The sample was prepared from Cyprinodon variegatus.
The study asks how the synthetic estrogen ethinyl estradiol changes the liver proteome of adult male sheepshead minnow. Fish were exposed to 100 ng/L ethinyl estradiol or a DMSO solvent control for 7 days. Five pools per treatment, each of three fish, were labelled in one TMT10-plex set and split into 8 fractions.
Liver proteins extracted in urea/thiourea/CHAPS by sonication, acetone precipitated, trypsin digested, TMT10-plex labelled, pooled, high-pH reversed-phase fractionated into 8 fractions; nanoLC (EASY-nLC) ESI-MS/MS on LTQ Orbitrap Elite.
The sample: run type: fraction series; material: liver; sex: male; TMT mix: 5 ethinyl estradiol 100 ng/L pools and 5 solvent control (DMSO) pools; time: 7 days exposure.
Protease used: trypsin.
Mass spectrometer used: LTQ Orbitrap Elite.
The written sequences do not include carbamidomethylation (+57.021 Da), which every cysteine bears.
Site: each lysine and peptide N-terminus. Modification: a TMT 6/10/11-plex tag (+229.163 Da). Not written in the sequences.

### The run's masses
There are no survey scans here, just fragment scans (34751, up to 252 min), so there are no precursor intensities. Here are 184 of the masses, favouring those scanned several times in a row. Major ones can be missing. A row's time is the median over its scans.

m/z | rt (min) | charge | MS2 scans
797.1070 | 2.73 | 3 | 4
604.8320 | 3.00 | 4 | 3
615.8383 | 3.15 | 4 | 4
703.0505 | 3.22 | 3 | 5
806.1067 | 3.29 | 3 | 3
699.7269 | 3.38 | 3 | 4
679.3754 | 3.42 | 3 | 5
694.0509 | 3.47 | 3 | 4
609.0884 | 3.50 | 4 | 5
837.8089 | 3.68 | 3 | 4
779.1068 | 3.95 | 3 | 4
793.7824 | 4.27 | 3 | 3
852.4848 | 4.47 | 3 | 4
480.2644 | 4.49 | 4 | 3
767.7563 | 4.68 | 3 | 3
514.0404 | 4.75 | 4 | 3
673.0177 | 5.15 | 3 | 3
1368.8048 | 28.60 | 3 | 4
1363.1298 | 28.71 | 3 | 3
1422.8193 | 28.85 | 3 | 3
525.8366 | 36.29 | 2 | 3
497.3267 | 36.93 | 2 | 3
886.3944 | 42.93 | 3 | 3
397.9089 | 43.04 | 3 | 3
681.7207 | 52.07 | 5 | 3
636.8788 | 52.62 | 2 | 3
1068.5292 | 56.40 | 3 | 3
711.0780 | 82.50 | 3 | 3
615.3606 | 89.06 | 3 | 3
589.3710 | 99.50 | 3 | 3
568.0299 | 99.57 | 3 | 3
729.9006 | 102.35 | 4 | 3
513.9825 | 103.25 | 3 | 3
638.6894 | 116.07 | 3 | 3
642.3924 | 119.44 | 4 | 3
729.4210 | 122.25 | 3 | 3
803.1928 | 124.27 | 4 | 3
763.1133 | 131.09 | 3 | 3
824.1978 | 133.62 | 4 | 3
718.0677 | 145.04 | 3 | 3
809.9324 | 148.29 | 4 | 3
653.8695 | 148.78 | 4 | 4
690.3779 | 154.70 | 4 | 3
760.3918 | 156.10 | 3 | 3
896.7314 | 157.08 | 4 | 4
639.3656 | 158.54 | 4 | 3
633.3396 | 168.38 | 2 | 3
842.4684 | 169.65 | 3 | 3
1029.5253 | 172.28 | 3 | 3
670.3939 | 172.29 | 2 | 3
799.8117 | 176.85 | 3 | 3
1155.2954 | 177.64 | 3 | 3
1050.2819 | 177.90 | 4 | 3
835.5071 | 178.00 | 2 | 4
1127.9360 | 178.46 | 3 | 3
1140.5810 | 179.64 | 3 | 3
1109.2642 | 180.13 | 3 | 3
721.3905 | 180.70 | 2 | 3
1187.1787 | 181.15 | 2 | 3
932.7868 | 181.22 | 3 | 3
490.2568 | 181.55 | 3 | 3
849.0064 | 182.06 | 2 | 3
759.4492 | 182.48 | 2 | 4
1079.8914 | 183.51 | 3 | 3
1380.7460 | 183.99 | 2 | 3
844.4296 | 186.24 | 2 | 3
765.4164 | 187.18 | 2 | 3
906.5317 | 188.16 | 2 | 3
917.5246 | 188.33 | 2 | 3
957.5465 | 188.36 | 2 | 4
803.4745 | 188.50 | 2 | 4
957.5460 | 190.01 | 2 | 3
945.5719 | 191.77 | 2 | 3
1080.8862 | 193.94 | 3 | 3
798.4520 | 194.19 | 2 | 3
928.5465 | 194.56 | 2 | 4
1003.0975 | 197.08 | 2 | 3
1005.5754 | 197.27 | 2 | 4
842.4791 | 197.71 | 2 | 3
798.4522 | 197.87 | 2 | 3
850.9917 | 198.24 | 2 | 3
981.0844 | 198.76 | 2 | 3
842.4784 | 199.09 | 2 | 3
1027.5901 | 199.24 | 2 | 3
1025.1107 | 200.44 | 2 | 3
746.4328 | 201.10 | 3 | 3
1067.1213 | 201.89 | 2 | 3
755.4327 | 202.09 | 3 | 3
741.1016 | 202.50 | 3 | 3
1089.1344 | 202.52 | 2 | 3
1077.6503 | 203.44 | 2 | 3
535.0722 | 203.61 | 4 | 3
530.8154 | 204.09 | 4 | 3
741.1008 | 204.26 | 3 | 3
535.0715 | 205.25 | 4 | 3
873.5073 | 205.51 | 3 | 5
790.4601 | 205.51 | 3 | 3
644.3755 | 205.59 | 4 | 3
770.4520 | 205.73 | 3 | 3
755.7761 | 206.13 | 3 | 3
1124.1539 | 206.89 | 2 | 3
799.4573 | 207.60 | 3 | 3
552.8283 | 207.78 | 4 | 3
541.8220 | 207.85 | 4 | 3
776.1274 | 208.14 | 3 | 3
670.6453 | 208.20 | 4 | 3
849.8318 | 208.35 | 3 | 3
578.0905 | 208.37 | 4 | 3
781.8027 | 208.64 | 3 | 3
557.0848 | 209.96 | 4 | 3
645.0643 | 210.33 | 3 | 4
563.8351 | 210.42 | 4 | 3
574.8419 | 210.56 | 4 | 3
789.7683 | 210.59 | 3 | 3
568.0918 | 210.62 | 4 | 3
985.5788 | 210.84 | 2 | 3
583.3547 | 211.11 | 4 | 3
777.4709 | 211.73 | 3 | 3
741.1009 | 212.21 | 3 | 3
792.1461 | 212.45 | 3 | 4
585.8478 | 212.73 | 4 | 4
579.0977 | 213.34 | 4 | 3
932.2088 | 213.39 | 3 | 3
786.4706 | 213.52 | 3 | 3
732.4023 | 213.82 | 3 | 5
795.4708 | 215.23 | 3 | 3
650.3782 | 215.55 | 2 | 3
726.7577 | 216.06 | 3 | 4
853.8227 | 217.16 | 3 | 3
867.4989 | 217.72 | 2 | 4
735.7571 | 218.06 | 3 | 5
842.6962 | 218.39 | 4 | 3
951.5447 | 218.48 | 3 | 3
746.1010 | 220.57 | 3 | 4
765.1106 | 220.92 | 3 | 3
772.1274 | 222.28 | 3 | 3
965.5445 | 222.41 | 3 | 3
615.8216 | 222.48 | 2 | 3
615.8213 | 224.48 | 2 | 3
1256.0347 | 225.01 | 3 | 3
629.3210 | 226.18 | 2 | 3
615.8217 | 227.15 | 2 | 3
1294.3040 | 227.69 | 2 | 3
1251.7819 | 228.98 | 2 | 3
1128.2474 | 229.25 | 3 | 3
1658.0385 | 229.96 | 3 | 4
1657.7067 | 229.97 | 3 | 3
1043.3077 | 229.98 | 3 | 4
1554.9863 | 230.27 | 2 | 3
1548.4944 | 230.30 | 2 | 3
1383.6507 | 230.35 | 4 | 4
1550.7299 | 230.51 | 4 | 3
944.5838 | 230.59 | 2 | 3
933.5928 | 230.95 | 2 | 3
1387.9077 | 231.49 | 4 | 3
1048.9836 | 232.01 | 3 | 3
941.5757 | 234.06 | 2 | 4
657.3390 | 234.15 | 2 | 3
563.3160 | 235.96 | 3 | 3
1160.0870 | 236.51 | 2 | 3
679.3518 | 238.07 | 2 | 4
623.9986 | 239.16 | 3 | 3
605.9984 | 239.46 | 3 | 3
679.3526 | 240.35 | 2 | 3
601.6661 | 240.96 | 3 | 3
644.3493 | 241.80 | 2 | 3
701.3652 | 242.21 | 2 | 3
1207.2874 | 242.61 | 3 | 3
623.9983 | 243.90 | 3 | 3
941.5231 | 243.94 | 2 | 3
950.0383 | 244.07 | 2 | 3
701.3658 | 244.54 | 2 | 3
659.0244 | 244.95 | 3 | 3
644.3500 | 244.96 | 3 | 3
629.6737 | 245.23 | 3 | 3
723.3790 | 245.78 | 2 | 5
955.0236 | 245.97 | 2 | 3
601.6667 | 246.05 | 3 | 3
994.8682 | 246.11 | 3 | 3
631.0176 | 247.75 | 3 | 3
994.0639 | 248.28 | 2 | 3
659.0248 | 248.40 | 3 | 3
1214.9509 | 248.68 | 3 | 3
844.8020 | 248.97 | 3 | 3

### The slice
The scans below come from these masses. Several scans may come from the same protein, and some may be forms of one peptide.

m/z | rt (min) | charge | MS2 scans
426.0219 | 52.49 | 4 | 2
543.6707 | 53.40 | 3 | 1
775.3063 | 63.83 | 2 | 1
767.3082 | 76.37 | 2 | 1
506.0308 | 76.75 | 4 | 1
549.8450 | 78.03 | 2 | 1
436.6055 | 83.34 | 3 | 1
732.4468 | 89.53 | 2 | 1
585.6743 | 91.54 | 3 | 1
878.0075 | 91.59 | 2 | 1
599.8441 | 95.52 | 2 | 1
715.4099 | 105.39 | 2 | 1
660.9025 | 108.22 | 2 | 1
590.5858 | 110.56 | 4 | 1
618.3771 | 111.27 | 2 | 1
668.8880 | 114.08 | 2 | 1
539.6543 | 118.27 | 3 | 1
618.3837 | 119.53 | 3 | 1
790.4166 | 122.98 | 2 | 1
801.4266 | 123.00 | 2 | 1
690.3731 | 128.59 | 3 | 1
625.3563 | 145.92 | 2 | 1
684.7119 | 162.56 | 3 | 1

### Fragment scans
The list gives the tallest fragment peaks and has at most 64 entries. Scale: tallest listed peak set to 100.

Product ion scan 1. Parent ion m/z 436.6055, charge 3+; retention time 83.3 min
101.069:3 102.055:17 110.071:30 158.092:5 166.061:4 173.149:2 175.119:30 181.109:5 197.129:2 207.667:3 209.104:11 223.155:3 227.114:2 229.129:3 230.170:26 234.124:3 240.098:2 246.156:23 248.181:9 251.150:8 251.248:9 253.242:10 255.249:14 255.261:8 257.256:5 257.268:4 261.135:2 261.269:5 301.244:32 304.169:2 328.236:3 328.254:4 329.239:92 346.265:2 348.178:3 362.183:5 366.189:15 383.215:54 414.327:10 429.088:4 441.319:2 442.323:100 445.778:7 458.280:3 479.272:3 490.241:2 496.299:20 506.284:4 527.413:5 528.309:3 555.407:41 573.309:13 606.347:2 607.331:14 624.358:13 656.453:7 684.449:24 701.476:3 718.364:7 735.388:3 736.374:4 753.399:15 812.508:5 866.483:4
Fragment assignments: 175.119: y1 +R, 246.156: y2 +A, 383.215: y3 +H, 496.299: y4 +L, 624.358: y5 +Q, 753.399: y6 +E, 866.483: y7 +I, 329.239: b1 +V, 442.323: b2 +I, 555.407: b3 +I, 684.449: b4 +E, 812.508: b5 +Q, 158.092: y1-17, 229.129: y2-17, 366.189: y3-17, 479.272: y4-17, 607.331: y5-17, 304.169: y5-17^2+, 735.388: y6-18, 736.374: y6-17, 301.244: a1, 414.327: a2, 527.413: a3, 656.453: a4, 181.109: int HA-28, 209.104: int HA, 223.155: int LH-28, 251.150: int LH, 101.069: immonium Q, 102.055: immonium E, 110.071: immonium H, 230.170: intact tag
Ranking:
1. VIIEQLHAR, 99%
Protein: UDP-glucuronosyltransferase (A0A3Q2DWM5)

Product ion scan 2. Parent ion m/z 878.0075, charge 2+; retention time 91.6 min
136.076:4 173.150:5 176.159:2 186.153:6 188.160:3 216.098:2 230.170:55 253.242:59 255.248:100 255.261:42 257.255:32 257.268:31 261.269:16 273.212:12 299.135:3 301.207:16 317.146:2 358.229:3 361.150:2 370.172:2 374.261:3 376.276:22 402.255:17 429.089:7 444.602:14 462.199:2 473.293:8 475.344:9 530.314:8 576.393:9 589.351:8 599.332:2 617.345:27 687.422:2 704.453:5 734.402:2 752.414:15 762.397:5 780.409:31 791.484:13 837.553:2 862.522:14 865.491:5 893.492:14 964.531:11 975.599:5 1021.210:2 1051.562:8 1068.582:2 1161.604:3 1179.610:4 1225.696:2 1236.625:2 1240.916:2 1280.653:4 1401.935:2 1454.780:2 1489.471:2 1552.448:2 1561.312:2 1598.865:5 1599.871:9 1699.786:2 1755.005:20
Fragment assignments: 376.276: y1 +K, 475.344: y2 +V, 576.393: y3 +T, 704.453: y4 +Q, 791.484: y5 +S, 862.522: y6 +A, 975.599: y7 +I, 1225.696: y9 +SY, 301.207: b1 +A, 402.255: b2 +T, 473.293: b3 +A, 530.314: b4 +G, 617.345: b5 +S, 780.409: b6 +Y, 893.492: b7 +I, 964.531: b8 +A, 1051.562: b9 +S, 1179.610: b10 +Q, 687.422: y4-17, 599.332: b5-18, 762.397: b6-18, 1161.604: b10-18, 273.212: a1, 374.261: a2, 589.351: a5, 752.414: a6, 1755.005: prec, 216.098: int AGS, 299.135: int SQT-18, 317.146: int SQT, 136.076: immonium Y, 230.170: intact tag
Ranking:
1. ATAGSYIASQTVK, 99%
Protein: Proteasome subunit beta type-5 (A0A3Q2DTE9)

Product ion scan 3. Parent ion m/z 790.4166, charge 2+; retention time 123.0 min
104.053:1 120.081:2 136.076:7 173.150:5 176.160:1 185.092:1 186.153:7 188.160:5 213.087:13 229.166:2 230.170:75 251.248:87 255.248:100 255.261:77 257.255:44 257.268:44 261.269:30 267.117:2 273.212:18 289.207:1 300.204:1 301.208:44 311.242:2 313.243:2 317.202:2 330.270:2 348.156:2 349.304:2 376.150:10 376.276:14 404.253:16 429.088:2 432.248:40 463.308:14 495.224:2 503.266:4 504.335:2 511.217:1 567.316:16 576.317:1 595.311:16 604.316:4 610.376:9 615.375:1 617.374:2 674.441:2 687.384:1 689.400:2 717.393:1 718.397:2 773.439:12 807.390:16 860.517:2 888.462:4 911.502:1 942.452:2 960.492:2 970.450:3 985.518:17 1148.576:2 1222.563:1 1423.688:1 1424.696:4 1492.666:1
Fragment assignments: 376.276: y1 +K, 463.308: y2 +S, 610.376: y3 +F, 773.439: y4 +Y, 888.462: y5 +D, 985.518: y6 +P, 1148.576: y7 +Y, 301.208: b1 +A, 432.248: b2 +M, 595.311: b3 +Y, 807.390: b5 +PD, 970.450: b6 +Y, 273.212: a1, 404.253: a2, 567.316: a3, 942.452: a6, 376.150: int YPD, 104.053: immonium M, 120.081: immonium F, 136.076: immonium Y, 230.170: intact tag
Ranking:
1. AMYPDYFSK, 99%
Protein: NADH dehydrogenase [ubiquinone] 1 beta subcomplex subunit 9 (A0A3Q2C9K6)

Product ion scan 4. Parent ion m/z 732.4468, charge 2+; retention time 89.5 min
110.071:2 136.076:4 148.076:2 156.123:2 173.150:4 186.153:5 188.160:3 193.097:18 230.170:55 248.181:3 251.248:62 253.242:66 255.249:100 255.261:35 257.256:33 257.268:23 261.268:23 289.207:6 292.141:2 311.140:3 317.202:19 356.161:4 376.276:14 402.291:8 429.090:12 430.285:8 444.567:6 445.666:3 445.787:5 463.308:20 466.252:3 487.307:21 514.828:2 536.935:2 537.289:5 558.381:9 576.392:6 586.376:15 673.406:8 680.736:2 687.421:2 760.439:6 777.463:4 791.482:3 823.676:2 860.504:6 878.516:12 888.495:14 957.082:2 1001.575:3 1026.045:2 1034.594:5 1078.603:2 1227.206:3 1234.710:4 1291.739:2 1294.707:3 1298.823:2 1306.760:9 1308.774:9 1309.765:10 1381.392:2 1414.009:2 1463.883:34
Fragment assignments: 376.276: y1 +K, 463.308: y2 +S, 576.392: y3 +I, 791.482: y5 +SQ, 878.516: y6 +S, 1034.594: y8 +GV, 317.202: b1 +S, 430.285: b2 +L, 487.307: b3 +G, 586.376: b4 +V, 673.406: b5 +S, 760.439: b6 +S, 888.495: b7 +Q, 1001.575: b8 +I, 558.381: y3-18, 687.421: y4-17, 860.504: y6-18, 289.207: a1, 402.291: a2, 1463.883: prec, 230.170: intact tag
Ranking:
1. SLGVSSQISK, 99%
Protein: Phospholipase A2-activating protein (A0A3Q2D3U2)

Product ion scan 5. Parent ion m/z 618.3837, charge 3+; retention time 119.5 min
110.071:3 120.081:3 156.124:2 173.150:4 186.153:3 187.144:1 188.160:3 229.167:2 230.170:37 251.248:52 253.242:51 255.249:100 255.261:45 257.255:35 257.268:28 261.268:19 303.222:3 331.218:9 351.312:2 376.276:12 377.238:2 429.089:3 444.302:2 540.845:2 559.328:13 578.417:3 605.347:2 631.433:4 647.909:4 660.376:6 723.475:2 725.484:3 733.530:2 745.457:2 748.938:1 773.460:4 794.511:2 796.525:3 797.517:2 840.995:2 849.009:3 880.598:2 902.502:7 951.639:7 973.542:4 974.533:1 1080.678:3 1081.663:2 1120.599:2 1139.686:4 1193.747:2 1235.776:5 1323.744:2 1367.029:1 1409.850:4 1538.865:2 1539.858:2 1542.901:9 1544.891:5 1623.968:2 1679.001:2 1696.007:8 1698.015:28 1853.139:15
Fragment assignments: 376.276: y1 +K, 733.530: y2 +K, 880.598: y3 +F, 951.639: y4 +A, 1080.678: y5 +E, 540.845: y5^2+, 647.909: y7^2+ +TL, 1409.850: y8 +D, 331.218: b1 +T, 444.302: b2 +L, 559.328: b3 +D, 660.376: b4 +T, 773.460: b5 +L, 902.502: b6 +E, 973.542: b7 +A, 1120.599: b8 +F, 303.222: a1, 1853.139: prec, 120.081: immonium F, 230.170: intact tag
Ranking:
1. TLDTLEAFKK, 99%
Protein: 2',3'-cyclic-nucleotide 3'-phosphodiesterase (A0A3Q2DYE9)

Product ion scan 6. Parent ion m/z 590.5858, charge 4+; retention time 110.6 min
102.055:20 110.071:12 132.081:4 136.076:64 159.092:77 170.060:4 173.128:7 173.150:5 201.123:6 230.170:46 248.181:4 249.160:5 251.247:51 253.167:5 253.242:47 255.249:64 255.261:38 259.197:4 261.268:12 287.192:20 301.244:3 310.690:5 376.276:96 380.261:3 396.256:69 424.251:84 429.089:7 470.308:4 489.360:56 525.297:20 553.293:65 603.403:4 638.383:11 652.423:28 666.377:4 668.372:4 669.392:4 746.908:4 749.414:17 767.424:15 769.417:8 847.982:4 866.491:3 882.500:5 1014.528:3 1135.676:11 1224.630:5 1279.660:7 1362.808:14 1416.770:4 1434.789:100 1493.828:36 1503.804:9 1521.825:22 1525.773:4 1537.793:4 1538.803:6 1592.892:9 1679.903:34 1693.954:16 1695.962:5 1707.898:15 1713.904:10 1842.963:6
Fragment assignments: 376.276: y1 +K, 489.360: y2 +I, 652.423: y3 +Y, 1493.828: y10, 1592.892: y11 +V, 1693.954: y12 +T, 287.192: b1 +G, 424.251: b2 +H, 553.293: b3 +E, 666.377: b4 +I, 767.424: b5 +T, 866.491: b6 +V, 1135.676: b8 +LR, 1434.789: b11 +PSD, 1521.825: b12 +S, 1707.898: b13 +W, 749.414: b5-18, 1416.770: b11-18, 1503.804: b12-18, 259.197: a1, 396.256: a2, 525.297: a3, 638.383: a4, 1679.903: a13, 173.128: int TV-28, 201.123: int TV, 470.308: int TVLR, 102.055: immonium E, 110.071: immonium H, 136.076: immonium Y, 159.092: immonium W, 230.170: intact tag
Ranking:
1. GHEITVLRPSDSWYIK, 99%
Protein: UDP-glucuronosyltransferase (A0A3Q2DWM5)

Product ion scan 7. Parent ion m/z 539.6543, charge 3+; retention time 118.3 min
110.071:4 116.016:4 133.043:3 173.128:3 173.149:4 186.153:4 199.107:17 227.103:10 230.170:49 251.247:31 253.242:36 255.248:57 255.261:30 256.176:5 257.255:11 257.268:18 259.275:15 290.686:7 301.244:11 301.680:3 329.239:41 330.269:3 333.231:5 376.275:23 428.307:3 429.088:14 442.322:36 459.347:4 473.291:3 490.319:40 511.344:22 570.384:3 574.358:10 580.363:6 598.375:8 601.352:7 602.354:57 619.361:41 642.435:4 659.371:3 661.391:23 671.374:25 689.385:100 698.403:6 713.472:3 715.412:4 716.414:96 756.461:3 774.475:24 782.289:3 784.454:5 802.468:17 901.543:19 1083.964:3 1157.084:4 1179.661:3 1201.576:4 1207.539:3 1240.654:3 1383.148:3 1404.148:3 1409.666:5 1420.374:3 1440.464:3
Fragment assignments: 376.275: y1 +K, 490.319: y2 +N, 619.361: y3 +E, 716.414: y4 +P, 329.239: b1 +V, 442.322: b2 +L, 602.354: b3 +C, 689.385: b4 +S, 802.468: b5 +I, 901.543: b6 +V, 473.291: y2-17, 601.352: y3-18, 698.403: y4-18, 671.374: b4-18, 784.454: b5-18, 301.244: a1, 574.358: a3, 661.391: a4, 774.475: a5, 199.107: int PE-28, 227.103: int PE, 133.043: immonium C(cam), 230.170: intact tag
Ranking:
1. VLCSIVPENK, 99%
Protein: Carotenoid-cleaving dioxygenase, mitochondrial (A0A3Q2DIA0)

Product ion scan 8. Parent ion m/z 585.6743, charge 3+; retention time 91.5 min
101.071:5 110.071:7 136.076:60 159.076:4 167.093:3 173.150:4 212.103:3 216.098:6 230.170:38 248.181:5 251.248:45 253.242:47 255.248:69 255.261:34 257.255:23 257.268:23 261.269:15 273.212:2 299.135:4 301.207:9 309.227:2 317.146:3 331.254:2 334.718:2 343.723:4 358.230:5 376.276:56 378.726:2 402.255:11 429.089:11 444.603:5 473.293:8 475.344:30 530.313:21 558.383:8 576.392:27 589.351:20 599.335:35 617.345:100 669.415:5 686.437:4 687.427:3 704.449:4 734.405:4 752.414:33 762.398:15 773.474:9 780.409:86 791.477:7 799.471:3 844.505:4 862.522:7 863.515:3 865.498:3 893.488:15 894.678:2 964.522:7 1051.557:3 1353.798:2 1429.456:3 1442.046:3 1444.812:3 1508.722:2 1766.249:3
Same neutral mass as scan 2, at another charge and at about the same time. The peaks in common include scan 2's b8, b9, y1, y2, y3, y4, y5 and y6.
Fragment assignments: 376.276: y1 +K, 475.344: y2 +V, 576.392: y3 +T, 704.449: y4 +Q, 791.477: y5 +S, 862.522: y6 +A, 301.207: b1 +A, 402.255: b2 +T, 473.293: b3 +A, 530.313: b4 +G, 617.345: b5 +S, 780.409: b6 +Y, 893.488: b7 +I, 964.522: b8 +A, 1051.557: b9 +S, 558.383: y3-18, 686.437: y4-18, 687.427: y4-17, 343.723: y4-18^2+, 773.474: y5-18, 844.505: y6-18, 599.335: b5-18, 762.398: b6-18, 273.212: a1, 589.351: a5, 752.414: a6, 865.498: a7, 159.076: int AS, 216.098: int SQ, 299.135: int SQT-18, 317.146: int SQT, 101.071: immonium Q, 136.076: immonium Y, 230.170: intact tag
Ranking:
1. ATAGSYIASQTVK, 99%
Protein: Proteasome subunit beta type-5 (A0A3Q2DTE9)

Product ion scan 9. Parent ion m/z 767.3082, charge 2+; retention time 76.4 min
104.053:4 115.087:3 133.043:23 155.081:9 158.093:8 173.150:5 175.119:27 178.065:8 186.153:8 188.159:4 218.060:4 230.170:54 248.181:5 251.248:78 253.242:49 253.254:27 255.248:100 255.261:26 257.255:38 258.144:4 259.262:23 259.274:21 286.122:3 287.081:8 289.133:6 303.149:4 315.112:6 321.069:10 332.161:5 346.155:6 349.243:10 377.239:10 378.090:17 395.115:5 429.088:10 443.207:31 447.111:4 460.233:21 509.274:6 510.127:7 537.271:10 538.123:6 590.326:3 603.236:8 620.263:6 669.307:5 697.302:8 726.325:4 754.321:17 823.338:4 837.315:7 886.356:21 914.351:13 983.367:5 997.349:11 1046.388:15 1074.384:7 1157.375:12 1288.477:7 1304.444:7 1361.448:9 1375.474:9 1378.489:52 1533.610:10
Fragment assignments: 175.119: y1 +R, 460.233: y4 +PGM, 620.263: y5 +C, 837.315: y7 +GC, 997.349: y8 +C, 1157.375: y9 +C, 377.239: b1 +F, 537.271: b2 +C, 697.302: b3 +C, 754.321: b4 +G, 914.351: b5 +C, 1074.384: b6 +C, 158.093: y1-17, 289.133: y2-17, 346.155: y3-17, 443.207: y4-17, 603.236: y5-17, 349.243: a1, 509.274: a2, 669.307: a3, 726.325: a4, 886.356: a5, 1046.388: a6, 1533.610: prec, 286.122: int PGM, 315.112: int CPG, 378.090: int CCG, 538.123: int CCGC, 104.053: immonium M, 133.043: immonium C(cam), 230.170: intact tag
Ranking:
1. FCCGCCPGMR, 99%
Protein: Hepcidin-like (A0A3Q2C927)

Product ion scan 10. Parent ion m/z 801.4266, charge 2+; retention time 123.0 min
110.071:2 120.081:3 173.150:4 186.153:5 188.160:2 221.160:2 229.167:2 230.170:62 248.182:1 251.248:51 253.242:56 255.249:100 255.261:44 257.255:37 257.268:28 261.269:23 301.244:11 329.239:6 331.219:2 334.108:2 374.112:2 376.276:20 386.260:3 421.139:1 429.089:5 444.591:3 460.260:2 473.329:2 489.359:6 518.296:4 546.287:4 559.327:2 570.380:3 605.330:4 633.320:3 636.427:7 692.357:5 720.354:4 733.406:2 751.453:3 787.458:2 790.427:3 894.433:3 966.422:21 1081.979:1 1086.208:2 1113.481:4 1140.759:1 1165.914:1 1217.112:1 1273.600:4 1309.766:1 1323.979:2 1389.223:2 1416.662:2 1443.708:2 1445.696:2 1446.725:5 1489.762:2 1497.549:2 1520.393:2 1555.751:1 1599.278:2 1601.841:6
Fragment assignments: 376.276: y1 +K, 489.359: y2 +L, 636.427: y3 +F, 751.453: y4 +D, 1273.600: y9, 329.239: b1 +V, 386.260: b2 +G, 546.287: b3 +C, 633.320: b4 +S, 720.354: b5 +S, 966.422: b7 +MD, 1113.481: b8 +F, 301.244: a1, 518.296: a3, 605.330: a4, 692.357: a5, 1601.841: prec, 120.081: immonium F, 230.170: intact tag
Ranking:
1. VGCSSMDFLK, 99%
Protein: 2',3'-cyclic-nucleotide 3'-phosphodiesterase (A0A3Q2DYE9)

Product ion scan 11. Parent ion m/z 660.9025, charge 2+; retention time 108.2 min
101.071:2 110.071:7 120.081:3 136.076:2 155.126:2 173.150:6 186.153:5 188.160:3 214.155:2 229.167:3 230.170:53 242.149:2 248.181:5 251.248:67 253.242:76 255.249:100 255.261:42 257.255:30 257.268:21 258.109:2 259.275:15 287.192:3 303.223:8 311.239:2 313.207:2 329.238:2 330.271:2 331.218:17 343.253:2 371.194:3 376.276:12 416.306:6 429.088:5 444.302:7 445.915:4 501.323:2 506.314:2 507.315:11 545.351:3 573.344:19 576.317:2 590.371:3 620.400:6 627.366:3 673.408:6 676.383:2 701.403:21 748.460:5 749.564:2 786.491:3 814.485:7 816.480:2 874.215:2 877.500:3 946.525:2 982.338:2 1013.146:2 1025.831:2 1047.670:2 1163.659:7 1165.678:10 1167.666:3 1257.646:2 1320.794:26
Fragment assignments: 376.276: y1 +K, 507.315: y2 +M, 620.400: y3 +I, 748.460: y4 +Q, 877.500: y5 +E, 331.218: b1 +T, 444.302: b2 +L, 573.344: b3 +E, 701.403: b4 +Q, 814.485: b5 +I, 303.223: a1, 416.306: a2, 545.351: a3, 673.408: a4, 786.491: a5, 1320.794: prec, 101.071: immonium Q, 230.170: intact tag
Ranking:
1. TLEQIMK, 99%
Protein: Antithrombin-III (A0A3Q2DH05)

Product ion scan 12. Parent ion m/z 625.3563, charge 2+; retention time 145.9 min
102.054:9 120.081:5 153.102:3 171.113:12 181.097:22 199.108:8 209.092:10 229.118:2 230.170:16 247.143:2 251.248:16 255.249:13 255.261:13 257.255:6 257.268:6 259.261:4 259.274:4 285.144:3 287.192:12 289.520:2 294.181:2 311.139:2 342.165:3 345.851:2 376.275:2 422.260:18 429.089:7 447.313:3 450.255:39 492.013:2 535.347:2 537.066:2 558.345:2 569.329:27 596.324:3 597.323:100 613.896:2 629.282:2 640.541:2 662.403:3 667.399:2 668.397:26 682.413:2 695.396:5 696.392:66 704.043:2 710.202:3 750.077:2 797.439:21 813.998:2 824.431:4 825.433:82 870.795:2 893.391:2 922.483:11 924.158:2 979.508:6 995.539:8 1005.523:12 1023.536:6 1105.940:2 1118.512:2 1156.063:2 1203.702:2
Fragment assignments: -
Ranking: no peptide assigned

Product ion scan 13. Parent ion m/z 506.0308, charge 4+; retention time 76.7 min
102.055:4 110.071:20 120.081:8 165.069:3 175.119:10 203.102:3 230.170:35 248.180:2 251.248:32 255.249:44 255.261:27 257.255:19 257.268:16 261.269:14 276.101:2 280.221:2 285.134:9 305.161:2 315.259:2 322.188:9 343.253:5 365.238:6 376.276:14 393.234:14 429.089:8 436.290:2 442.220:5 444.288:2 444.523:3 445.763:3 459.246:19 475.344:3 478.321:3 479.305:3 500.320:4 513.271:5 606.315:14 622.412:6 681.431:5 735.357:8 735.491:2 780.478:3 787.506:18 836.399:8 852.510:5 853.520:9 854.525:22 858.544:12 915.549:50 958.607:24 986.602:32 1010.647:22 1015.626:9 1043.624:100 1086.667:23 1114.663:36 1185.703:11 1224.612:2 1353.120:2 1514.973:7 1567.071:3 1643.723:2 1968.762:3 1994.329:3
Fragment assignments: 175.119: y1 +R, 322.188: y2 +F, 459.246: y3 +H, 606.315: y4 +F, 735.357: y5 +E, 836.399: y6 +T, 787.506: b3 +KAE, 858.544: b4 +A, 986.602: b6 +GA, 1043.624: b7 +G, 1114.663: b8 +A, 1185.703: b9 +A, 305.161: y2-17, 442.220: y3-17, 958.607: a6, 1015.626: a7, 1086.667: a8, 285.134: int FH, 102.055: immonium E, 110.071: immonium H, 120.081: immonium F, 230.170: intact tag
Ranking:
1. KAEAGAGAATEFHFR, 99%
Protein: Ribosomal protein S10 (A0A3Q2FWB5)

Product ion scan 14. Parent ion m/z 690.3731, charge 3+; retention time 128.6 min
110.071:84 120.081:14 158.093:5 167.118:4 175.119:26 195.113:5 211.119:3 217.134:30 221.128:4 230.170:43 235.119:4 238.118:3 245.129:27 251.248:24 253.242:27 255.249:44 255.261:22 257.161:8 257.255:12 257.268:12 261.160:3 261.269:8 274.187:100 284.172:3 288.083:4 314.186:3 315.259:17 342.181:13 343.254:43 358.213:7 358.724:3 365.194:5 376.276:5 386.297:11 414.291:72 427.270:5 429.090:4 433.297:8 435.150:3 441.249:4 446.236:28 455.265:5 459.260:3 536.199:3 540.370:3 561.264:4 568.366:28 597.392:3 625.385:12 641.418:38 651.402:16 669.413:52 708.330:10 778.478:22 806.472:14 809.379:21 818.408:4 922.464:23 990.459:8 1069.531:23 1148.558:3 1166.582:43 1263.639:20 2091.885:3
Fragment assignments: 175.119: y1 +R, 274.187: y2 +V, 195.113: y3^2+ +D, 446.236: y4 +G, 561.264: y5 +D, 708.330: y6 +F, 809.379: y7 +T, 922.464: y8 +L, 1069.531: y9 +F, 1166.582: y10 +P, 1263.639: y11 +P, 343.254: b1 +L, 414.291: b2 +A, 568.366: b4 +PG, 669.413: b5 +T, 806.472: b6 +H, 158.093: y1-17, 257.161: y2-17, 651.402: b5-18, 315.259: a1, 386.297: a2, 540.370: a4, 641.418: a5, 778.478: a6, 217.134: int PF-28, 235.119: int HP, 245.129: int PF, 261.160: int FL, 288.083: int DGD, 342.181: int PPF, 358.213: int PFL, 435.150: int FDGD, 455.265: int PPFL, 459.260: int PFLT, 110.071: immonium H, 120.081: immonium F, 230.170: intact tag
Ranking:
1. LAPGTHPPFLTFDGDVR, 99%
Protein: Chloride intracellular channel protein (A0A3Q2FUC2)

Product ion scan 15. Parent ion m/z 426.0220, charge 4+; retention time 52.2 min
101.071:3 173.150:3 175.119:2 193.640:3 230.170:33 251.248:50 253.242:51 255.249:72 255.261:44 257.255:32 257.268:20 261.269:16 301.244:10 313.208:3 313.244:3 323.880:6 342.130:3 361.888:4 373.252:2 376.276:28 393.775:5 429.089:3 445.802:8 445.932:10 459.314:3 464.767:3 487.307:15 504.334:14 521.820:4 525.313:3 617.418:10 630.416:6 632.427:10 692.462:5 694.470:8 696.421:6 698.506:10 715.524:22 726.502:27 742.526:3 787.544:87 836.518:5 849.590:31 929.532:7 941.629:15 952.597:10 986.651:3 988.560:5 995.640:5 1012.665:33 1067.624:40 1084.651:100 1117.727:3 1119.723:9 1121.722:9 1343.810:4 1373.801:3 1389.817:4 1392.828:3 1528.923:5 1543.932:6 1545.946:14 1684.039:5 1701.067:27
Fragment assignments: 376.276: y1 +K, 504.334: y2 +Q, 617.418: y3 +L, 193.640: b1^2+ +R, 323.880: b4^3+ +KPE, 1084.651: b5 +D, 487.307: y2-17, 726.502: b2-17, 952.597: b4-17, 1067.624: b5-17, 1701.067: prec, 342.130: int PED, 101.071: immonium Q, 230.170: intact tag
Ranking:
1. RKPEDLQK, 99%
Protein: Chloride intracellular channel protein (A0A3Q2FUC2)

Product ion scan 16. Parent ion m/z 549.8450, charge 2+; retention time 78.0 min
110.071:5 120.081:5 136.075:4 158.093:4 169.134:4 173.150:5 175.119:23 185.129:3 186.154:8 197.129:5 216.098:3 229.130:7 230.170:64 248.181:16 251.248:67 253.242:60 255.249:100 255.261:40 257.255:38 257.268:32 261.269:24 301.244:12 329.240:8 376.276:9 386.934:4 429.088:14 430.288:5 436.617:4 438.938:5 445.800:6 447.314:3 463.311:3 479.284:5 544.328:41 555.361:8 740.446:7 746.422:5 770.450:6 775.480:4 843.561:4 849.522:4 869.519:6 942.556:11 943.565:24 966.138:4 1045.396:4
Fragment assignments: 175.119: y1 +R, 555.361: y5, 770.450: y7 +TN, 329.240: b1 +V, 430.288: b2 +T, 544.328: b3 +N, 740.446: b5 +PV, 158.093: y1-17, 229.130: y2-17, 301.244: a1, 230.170: intact tag
Ranking:
1. VTNPVLAR, 70%
Protein: 2-methoxy-6-polyprenyl-1,4-benzoquinol methylase, mitochondrial (COQ5, A0A3Q2D880), if the peptide is right

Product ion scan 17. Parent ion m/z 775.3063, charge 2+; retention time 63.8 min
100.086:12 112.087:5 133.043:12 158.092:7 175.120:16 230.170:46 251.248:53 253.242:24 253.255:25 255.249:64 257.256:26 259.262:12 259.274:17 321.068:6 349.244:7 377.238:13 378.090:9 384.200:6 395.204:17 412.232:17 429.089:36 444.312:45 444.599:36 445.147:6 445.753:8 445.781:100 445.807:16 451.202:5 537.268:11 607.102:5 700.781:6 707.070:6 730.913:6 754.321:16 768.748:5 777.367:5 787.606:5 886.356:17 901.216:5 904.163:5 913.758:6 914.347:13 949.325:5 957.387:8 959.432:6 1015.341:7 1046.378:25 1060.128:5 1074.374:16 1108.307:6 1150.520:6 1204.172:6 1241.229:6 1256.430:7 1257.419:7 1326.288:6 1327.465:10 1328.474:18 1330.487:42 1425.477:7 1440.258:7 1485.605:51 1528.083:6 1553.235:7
Against scan 9, the neutral mass is about 16.00 Da heavier. Recurring here: that scan's b1, b2, b4, b5, b6 and y1.
Fragment assignments: 175.120: y1 +R, 377.238: b1 +F, 537.268: b2 +C, 754.321: b4 +CG, 914.347: b5 +C, 1074.374: b6 +C, 158.092: y1-17, 412.232: y4-64, 349.244: a1, 886.356: a5, 112.087: immonium R-17, 133.043: immonium C(cam), 230.170: intact tag
Ranking:
1. FCCGCCPGM[Oxidation]R, 90%
Protein: Hepcidin-like (A0A3Q2C927)

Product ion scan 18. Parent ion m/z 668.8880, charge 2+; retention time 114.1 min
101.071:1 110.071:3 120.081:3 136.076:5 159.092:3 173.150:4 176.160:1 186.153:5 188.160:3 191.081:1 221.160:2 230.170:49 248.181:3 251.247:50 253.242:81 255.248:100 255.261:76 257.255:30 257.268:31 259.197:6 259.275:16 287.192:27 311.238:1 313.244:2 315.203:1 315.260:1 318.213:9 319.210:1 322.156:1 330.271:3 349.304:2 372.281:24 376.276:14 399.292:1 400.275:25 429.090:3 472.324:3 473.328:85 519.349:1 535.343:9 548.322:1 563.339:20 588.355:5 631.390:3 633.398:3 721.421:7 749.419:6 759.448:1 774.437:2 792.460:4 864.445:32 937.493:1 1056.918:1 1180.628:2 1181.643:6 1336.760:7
Fragment assignments: 376.276: y1 +K, 473.328: y2 +P, 588.355: y3 +D, 774.437: y4 +W, 937.493: y5 +Y, 287.192: b1 +G, 400.275: b2 +I, 563.339: b3 +Y, 749.419: b4 +W, 864.445: b5 +D, 259.197: a1, 372.281: a2, 535.343: a3, 721.421: a4, 1336.760: prec, 136.076: immonium Y, 159.092: immonium W, 230.170: intact tag
Ranking:
1. GIYWDPK, 99%
Protein: Carotenoid-cleaving dioxygenase, mitochondrial (A0A3Q2DIA0)

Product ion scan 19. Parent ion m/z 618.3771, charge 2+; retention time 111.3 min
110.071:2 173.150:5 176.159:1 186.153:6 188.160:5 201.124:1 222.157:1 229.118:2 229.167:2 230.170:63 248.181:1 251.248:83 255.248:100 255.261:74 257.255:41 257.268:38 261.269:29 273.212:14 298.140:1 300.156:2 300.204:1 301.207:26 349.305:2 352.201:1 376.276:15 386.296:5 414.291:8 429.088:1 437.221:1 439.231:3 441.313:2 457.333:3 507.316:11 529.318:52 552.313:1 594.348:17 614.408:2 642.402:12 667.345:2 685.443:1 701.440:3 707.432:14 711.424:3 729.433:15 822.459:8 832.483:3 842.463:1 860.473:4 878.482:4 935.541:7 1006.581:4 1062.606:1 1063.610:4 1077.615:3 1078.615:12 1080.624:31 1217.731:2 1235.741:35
Fragment assignments: 376.276: y1 +K, 507.316: y2 +M, 594.348: y3 +S, 707.432: y4 +L, 822.459: y5 +D, 935.541: y6 +L, 301.207: b1 +A, 414.291: b2 +L, 529.318: b3 +D, 642.402: b4 +L, 729.433: b5 +S, 860.473: b6 +M, 711.424: b5-18, 842.463: b6-18, 273.212: a1, 386.296: a2, 614.408: a4, 701.440: a5, 832.483: a6, 1235.741: prec, 230.170: intact tag
Ranking:
1. ALDLSMK, 99%
Protein: Cytochrome b-c1 complex subunit 7 (A0A3Q2DEC6)

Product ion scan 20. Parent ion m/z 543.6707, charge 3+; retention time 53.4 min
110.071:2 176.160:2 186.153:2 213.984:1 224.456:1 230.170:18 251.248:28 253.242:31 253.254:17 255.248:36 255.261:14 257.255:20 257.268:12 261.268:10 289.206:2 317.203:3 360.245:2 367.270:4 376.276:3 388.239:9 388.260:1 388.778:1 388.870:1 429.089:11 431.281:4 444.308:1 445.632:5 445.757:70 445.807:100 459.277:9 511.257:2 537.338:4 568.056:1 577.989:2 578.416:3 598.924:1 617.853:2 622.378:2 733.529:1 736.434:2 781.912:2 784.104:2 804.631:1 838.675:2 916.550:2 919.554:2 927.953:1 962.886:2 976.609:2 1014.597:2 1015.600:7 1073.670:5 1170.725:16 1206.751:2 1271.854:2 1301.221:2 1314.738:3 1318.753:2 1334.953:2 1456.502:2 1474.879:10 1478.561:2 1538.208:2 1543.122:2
Fragment assignments: 376.276: y1 +K, 733.529: y2 +K, 367.270: y2^2+, 976.609: y5 +GAD, 1073.670: y6 +P, 537.338: y6^2+, 1170.725: y7 +P, 317.203: b1 +S, 388.239: b2 +A, 459.277: b3 +A, 289.206: a1, 360.245: a2, 431.281: a3, 230.170: intact tag
Ranking:
1. SAAPPGADKK, 90%
Protein: Ribosomal protein S10 (A0A3Q2FWB5)

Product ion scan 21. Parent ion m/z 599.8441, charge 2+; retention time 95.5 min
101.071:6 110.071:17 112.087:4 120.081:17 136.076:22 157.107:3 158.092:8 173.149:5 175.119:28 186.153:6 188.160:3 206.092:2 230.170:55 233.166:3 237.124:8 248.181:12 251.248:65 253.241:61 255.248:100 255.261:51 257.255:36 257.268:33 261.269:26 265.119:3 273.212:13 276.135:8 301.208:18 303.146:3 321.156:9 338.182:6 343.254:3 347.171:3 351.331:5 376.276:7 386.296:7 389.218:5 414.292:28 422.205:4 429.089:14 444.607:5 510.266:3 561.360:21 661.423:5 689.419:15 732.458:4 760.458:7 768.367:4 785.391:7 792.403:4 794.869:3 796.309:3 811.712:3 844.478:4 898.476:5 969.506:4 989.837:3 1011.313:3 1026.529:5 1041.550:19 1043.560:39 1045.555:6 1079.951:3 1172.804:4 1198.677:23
Fragment assignments: 175.119: y1 +R, 338.182: y2 +Y, 510.266: y4 +AT, 785.391: y6 +FQ, 898.476: y7 +I, 301.208: b1 +A, 414.292: b2 +I, 561.360: b3 +F, 689.419: b4 +Q, 760.458: b5 +A, 157.107: y1-18, 158.092: y1-17, 321.156: y2-17, 422.205: y3-17, 768.367: y6-17, 844.478: b6-17, 273.212: a1, 386.296: a2, 661.423: a4, 732.458: a5, 1198.677: prec, 347.171: int FQA, 389.218: int IFQ, 101.071: immonium Q, 112.087: immonium R-17, 120.081: immonium F, 136.076: immonium Y, 230.170: intact tag
Ranking:
1. AIFQATYR, 99%
Protein: Proteasome subunit beta type-5 (A0A3Q2DTE9)

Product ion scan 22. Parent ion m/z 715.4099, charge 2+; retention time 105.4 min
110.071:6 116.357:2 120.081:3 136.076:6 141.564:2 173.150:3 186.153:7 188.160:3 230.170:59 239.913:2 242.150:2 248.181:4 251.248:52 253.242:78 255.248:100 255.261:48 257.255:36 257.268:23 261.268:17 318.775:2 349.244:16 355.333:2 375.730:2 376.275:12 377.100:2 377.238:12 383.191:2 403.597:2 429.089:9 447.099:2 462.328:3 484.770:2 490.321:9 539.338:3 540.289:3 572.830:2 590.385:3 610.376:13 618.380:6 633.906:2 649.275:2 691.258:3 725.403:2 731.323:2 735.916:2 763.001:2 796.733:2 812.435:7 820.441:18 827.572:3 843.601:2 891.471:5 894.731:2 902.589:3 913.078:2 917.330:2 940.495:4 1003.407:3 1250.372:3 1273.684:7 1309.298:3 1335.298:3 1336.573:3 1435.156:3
Fragment assignments: 376.275: y1 +K, 539.338: y2 +Y, 610.376: y3 +A, 725.403: y4 +D, 812.435: y5 +S, 940.495: y6 +Q, 377.238: b1 +F, 490.321: b2 +L, 618.380: b3 +Q, 820.441: b5 +SD, 891.471: b6 +A, 349.244: a1, 462.328: a2, 590.385: a3, 120.081: immonium F, 136.076: immonium Y, 230.170: intact tag
Ranking:
1. FLQSDAYK, 99%
Protein: Carotenoid-cleaving dioxygenase, mitochondrial (A0A3Q2DIA0)

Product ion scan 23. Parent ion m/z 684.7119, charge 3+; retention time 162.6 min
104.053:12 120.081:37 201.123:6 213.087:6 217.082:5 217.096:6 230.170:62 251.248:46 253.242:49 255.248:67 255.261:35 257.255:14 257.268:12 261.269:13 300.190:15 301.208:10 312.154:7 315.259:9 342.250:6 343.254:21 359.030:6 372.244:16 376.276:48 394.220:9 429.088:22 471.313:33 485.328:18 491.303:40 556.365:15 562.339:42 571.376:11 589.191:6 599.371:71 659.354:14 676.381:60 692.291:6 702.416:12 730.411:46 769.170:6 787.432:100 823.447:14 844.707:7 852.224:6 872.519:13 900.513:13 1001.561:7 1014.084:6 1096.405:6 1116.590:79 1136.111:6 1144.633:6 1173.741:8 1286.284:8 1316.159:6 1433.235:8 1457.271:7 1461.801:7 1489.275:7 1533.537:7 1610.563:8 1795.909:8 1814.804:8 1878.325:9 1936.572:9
Fragment assignments: 376.276: y1 +K, 491.303: y2 +D, 562.339: y3 +A, 676.381: y4 +N, 823.447: y5 +F, 343.254: b1 +L, 471.313: b2 +Q, 599.371: b3 +Q, 730.411: b4 +M, 787.432: b5 +G, 900.513: b6 +L, 1001.561: b7 +T, 1116.590: b8 +D, 659.354: y4-17, 315.259: a1, 571.376: a3, 702.416: a4, 872.519: a6, 217.082: int TD, 104.053: immonium M, 120.081: immonium F, 230.170: intact tag
Ranking:
1. LQQMGLTDLFNADK, 99%
Protein: Antithrombin-III (A0A3Q2DH05)

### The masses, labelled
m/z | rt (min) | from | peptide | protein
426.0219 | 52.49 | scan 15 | RKPEDLQK | Chloride intracellular channel protein (A0A3Q2FUC2)
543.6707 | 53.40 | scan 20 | SAAPPGADKK | Ribosomal protein S10 (A0A3Q2FWB5)
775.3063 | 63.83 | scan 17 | FCCGCCPGM[Oxidation]R | Hepcidin-like (A0A3Q2C927)
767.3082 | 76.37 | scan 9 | FCCGCCPGMR | Hepcidin-like (A0A3Q2C927)
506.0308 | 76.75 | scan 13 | KAEAGAGAATEFHFR | Ribosomal protein S10 (A0A3Q2FWB5)
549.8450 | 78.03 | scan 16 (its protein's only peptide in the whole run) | VTNPVLAR (uncertain) | COQ5, if the peptide is right (rests on one peptide)
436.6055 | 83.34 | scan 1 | VIIEQLHAR | UDP-glucuronosyltransferase (A0A3Q2DWM5)
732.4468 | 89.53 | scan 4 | SLGVSSQISK | Phospholipase A2-activating protein (A0A3Q2D3U2)
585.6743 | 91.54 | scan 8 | ATAGSYIASQTVK | Proteasome subunit beta type-5 (A0A3Q2DTE9)
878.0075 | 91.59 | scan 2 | ATAGSYIASQTVK | Proteasome subunit beta type-5 (A0A3Q2DTE9)
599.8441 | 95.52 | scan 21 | AIFQATYR | Proteasome subunit beta type-5 (A0A3Q2DTE9)
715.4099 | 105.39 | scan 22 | FLQSDAYK | Carotenoid-cleaving dioxygenase, mitochondrial (A0A3Q2DIA0)
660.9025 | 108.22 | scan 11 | TLEQIMK | Antithrombin-III (A0A3Q2DH05)
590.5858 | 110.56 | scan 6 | GHEITVLRPSDSWYIK | UDP-glucuronosyltransferase (A0A3Q2DWM5)
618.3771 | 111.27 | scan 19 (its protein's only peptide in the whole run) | ALDLSMK | Cytochrome b-c1 complex subunit 7 (A0A3Q2DEC6) (rests on one peptide)
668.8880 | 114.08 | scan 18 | GIYWDPK | Carotenoid-cleaving dioxygenase, mitochondrial (A0A3Q2DIA0)
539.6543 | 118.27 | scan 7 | VLCSIVPENK | Carotenoid-cleaving dioxygenase, mitochondrial (A0A3Q2DIA0)
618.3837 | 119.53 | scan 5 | TLDTLEAFKK | 2',3'-cyclic-nucleotide 3'-phosphodiesterase (A0A3Q2DYE9)
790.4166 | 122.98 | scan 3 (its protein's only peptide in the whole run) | AMYPDYFSK | NADH dehydrogenase [ubiquinone] 1 beta subcomplex subunit 9 (A0A3Q2C9K6) (rests on one peptide)
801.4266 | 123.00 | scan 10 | VGCSSMDFLK | 2',3'-cyclic-nucleotide 3'-phosphodiesterase (A0A3Q2DYE9)
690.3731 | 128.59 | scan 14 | LAPGTHPPFLTFDGDVR | Chloride intracellular channel protein (A0A3Q2FUC2)
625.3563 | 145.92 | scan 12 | no label | -
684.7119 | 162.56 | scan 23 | LQQMGLTDLFNADK | Antithrombin-III (A0A3Q2DH05)

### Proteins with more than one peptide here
- Scans 1 and 6: 2 peptides of UDP-glucuronosyltransferase (A0A3Q2DWM5). These scans cover residues 41-65 of its 533 residues.
- Scans 2, 8 and 21: 2 peptides of Proteasome subunit beta type-5 (A0A3Q2DTE9). These scans cover residues 36-48 and 175-182 of its 219 residues.
- Scans 5 and 10: 2 peptides of 2',3'-cyclic-nucleotide 3'-phosphodiesterase (A0A3Q2DYE9). These scans cover residues 491-510 of its 707 residues.
- Scans 7, 18 and 22: 3 peptides of Carotenoid-cleaving dioxygenase, mitochondrial (A0A3Q2DIA0). These scans cover residues 100-107, 241-250 and 293-299 of its 551 residues.
- Scans 11 and 23: 2 peptides of Antithrombin-III (A0A3Q2DH05). These scans cover residues 123-129 and 361-374 of its 458 residues.
- Scans 13 and 20: 2 peptides of Ribosomal protein S10 (A0A3Q2FWB5). These scans cover residues 131-154 of its 166 residues.
- Scans 14 and 15: 2 peptides of Chloride intracellular channel protein (A0A3Q2FUC2). These scans cover residues 227-251 of its 419 residues.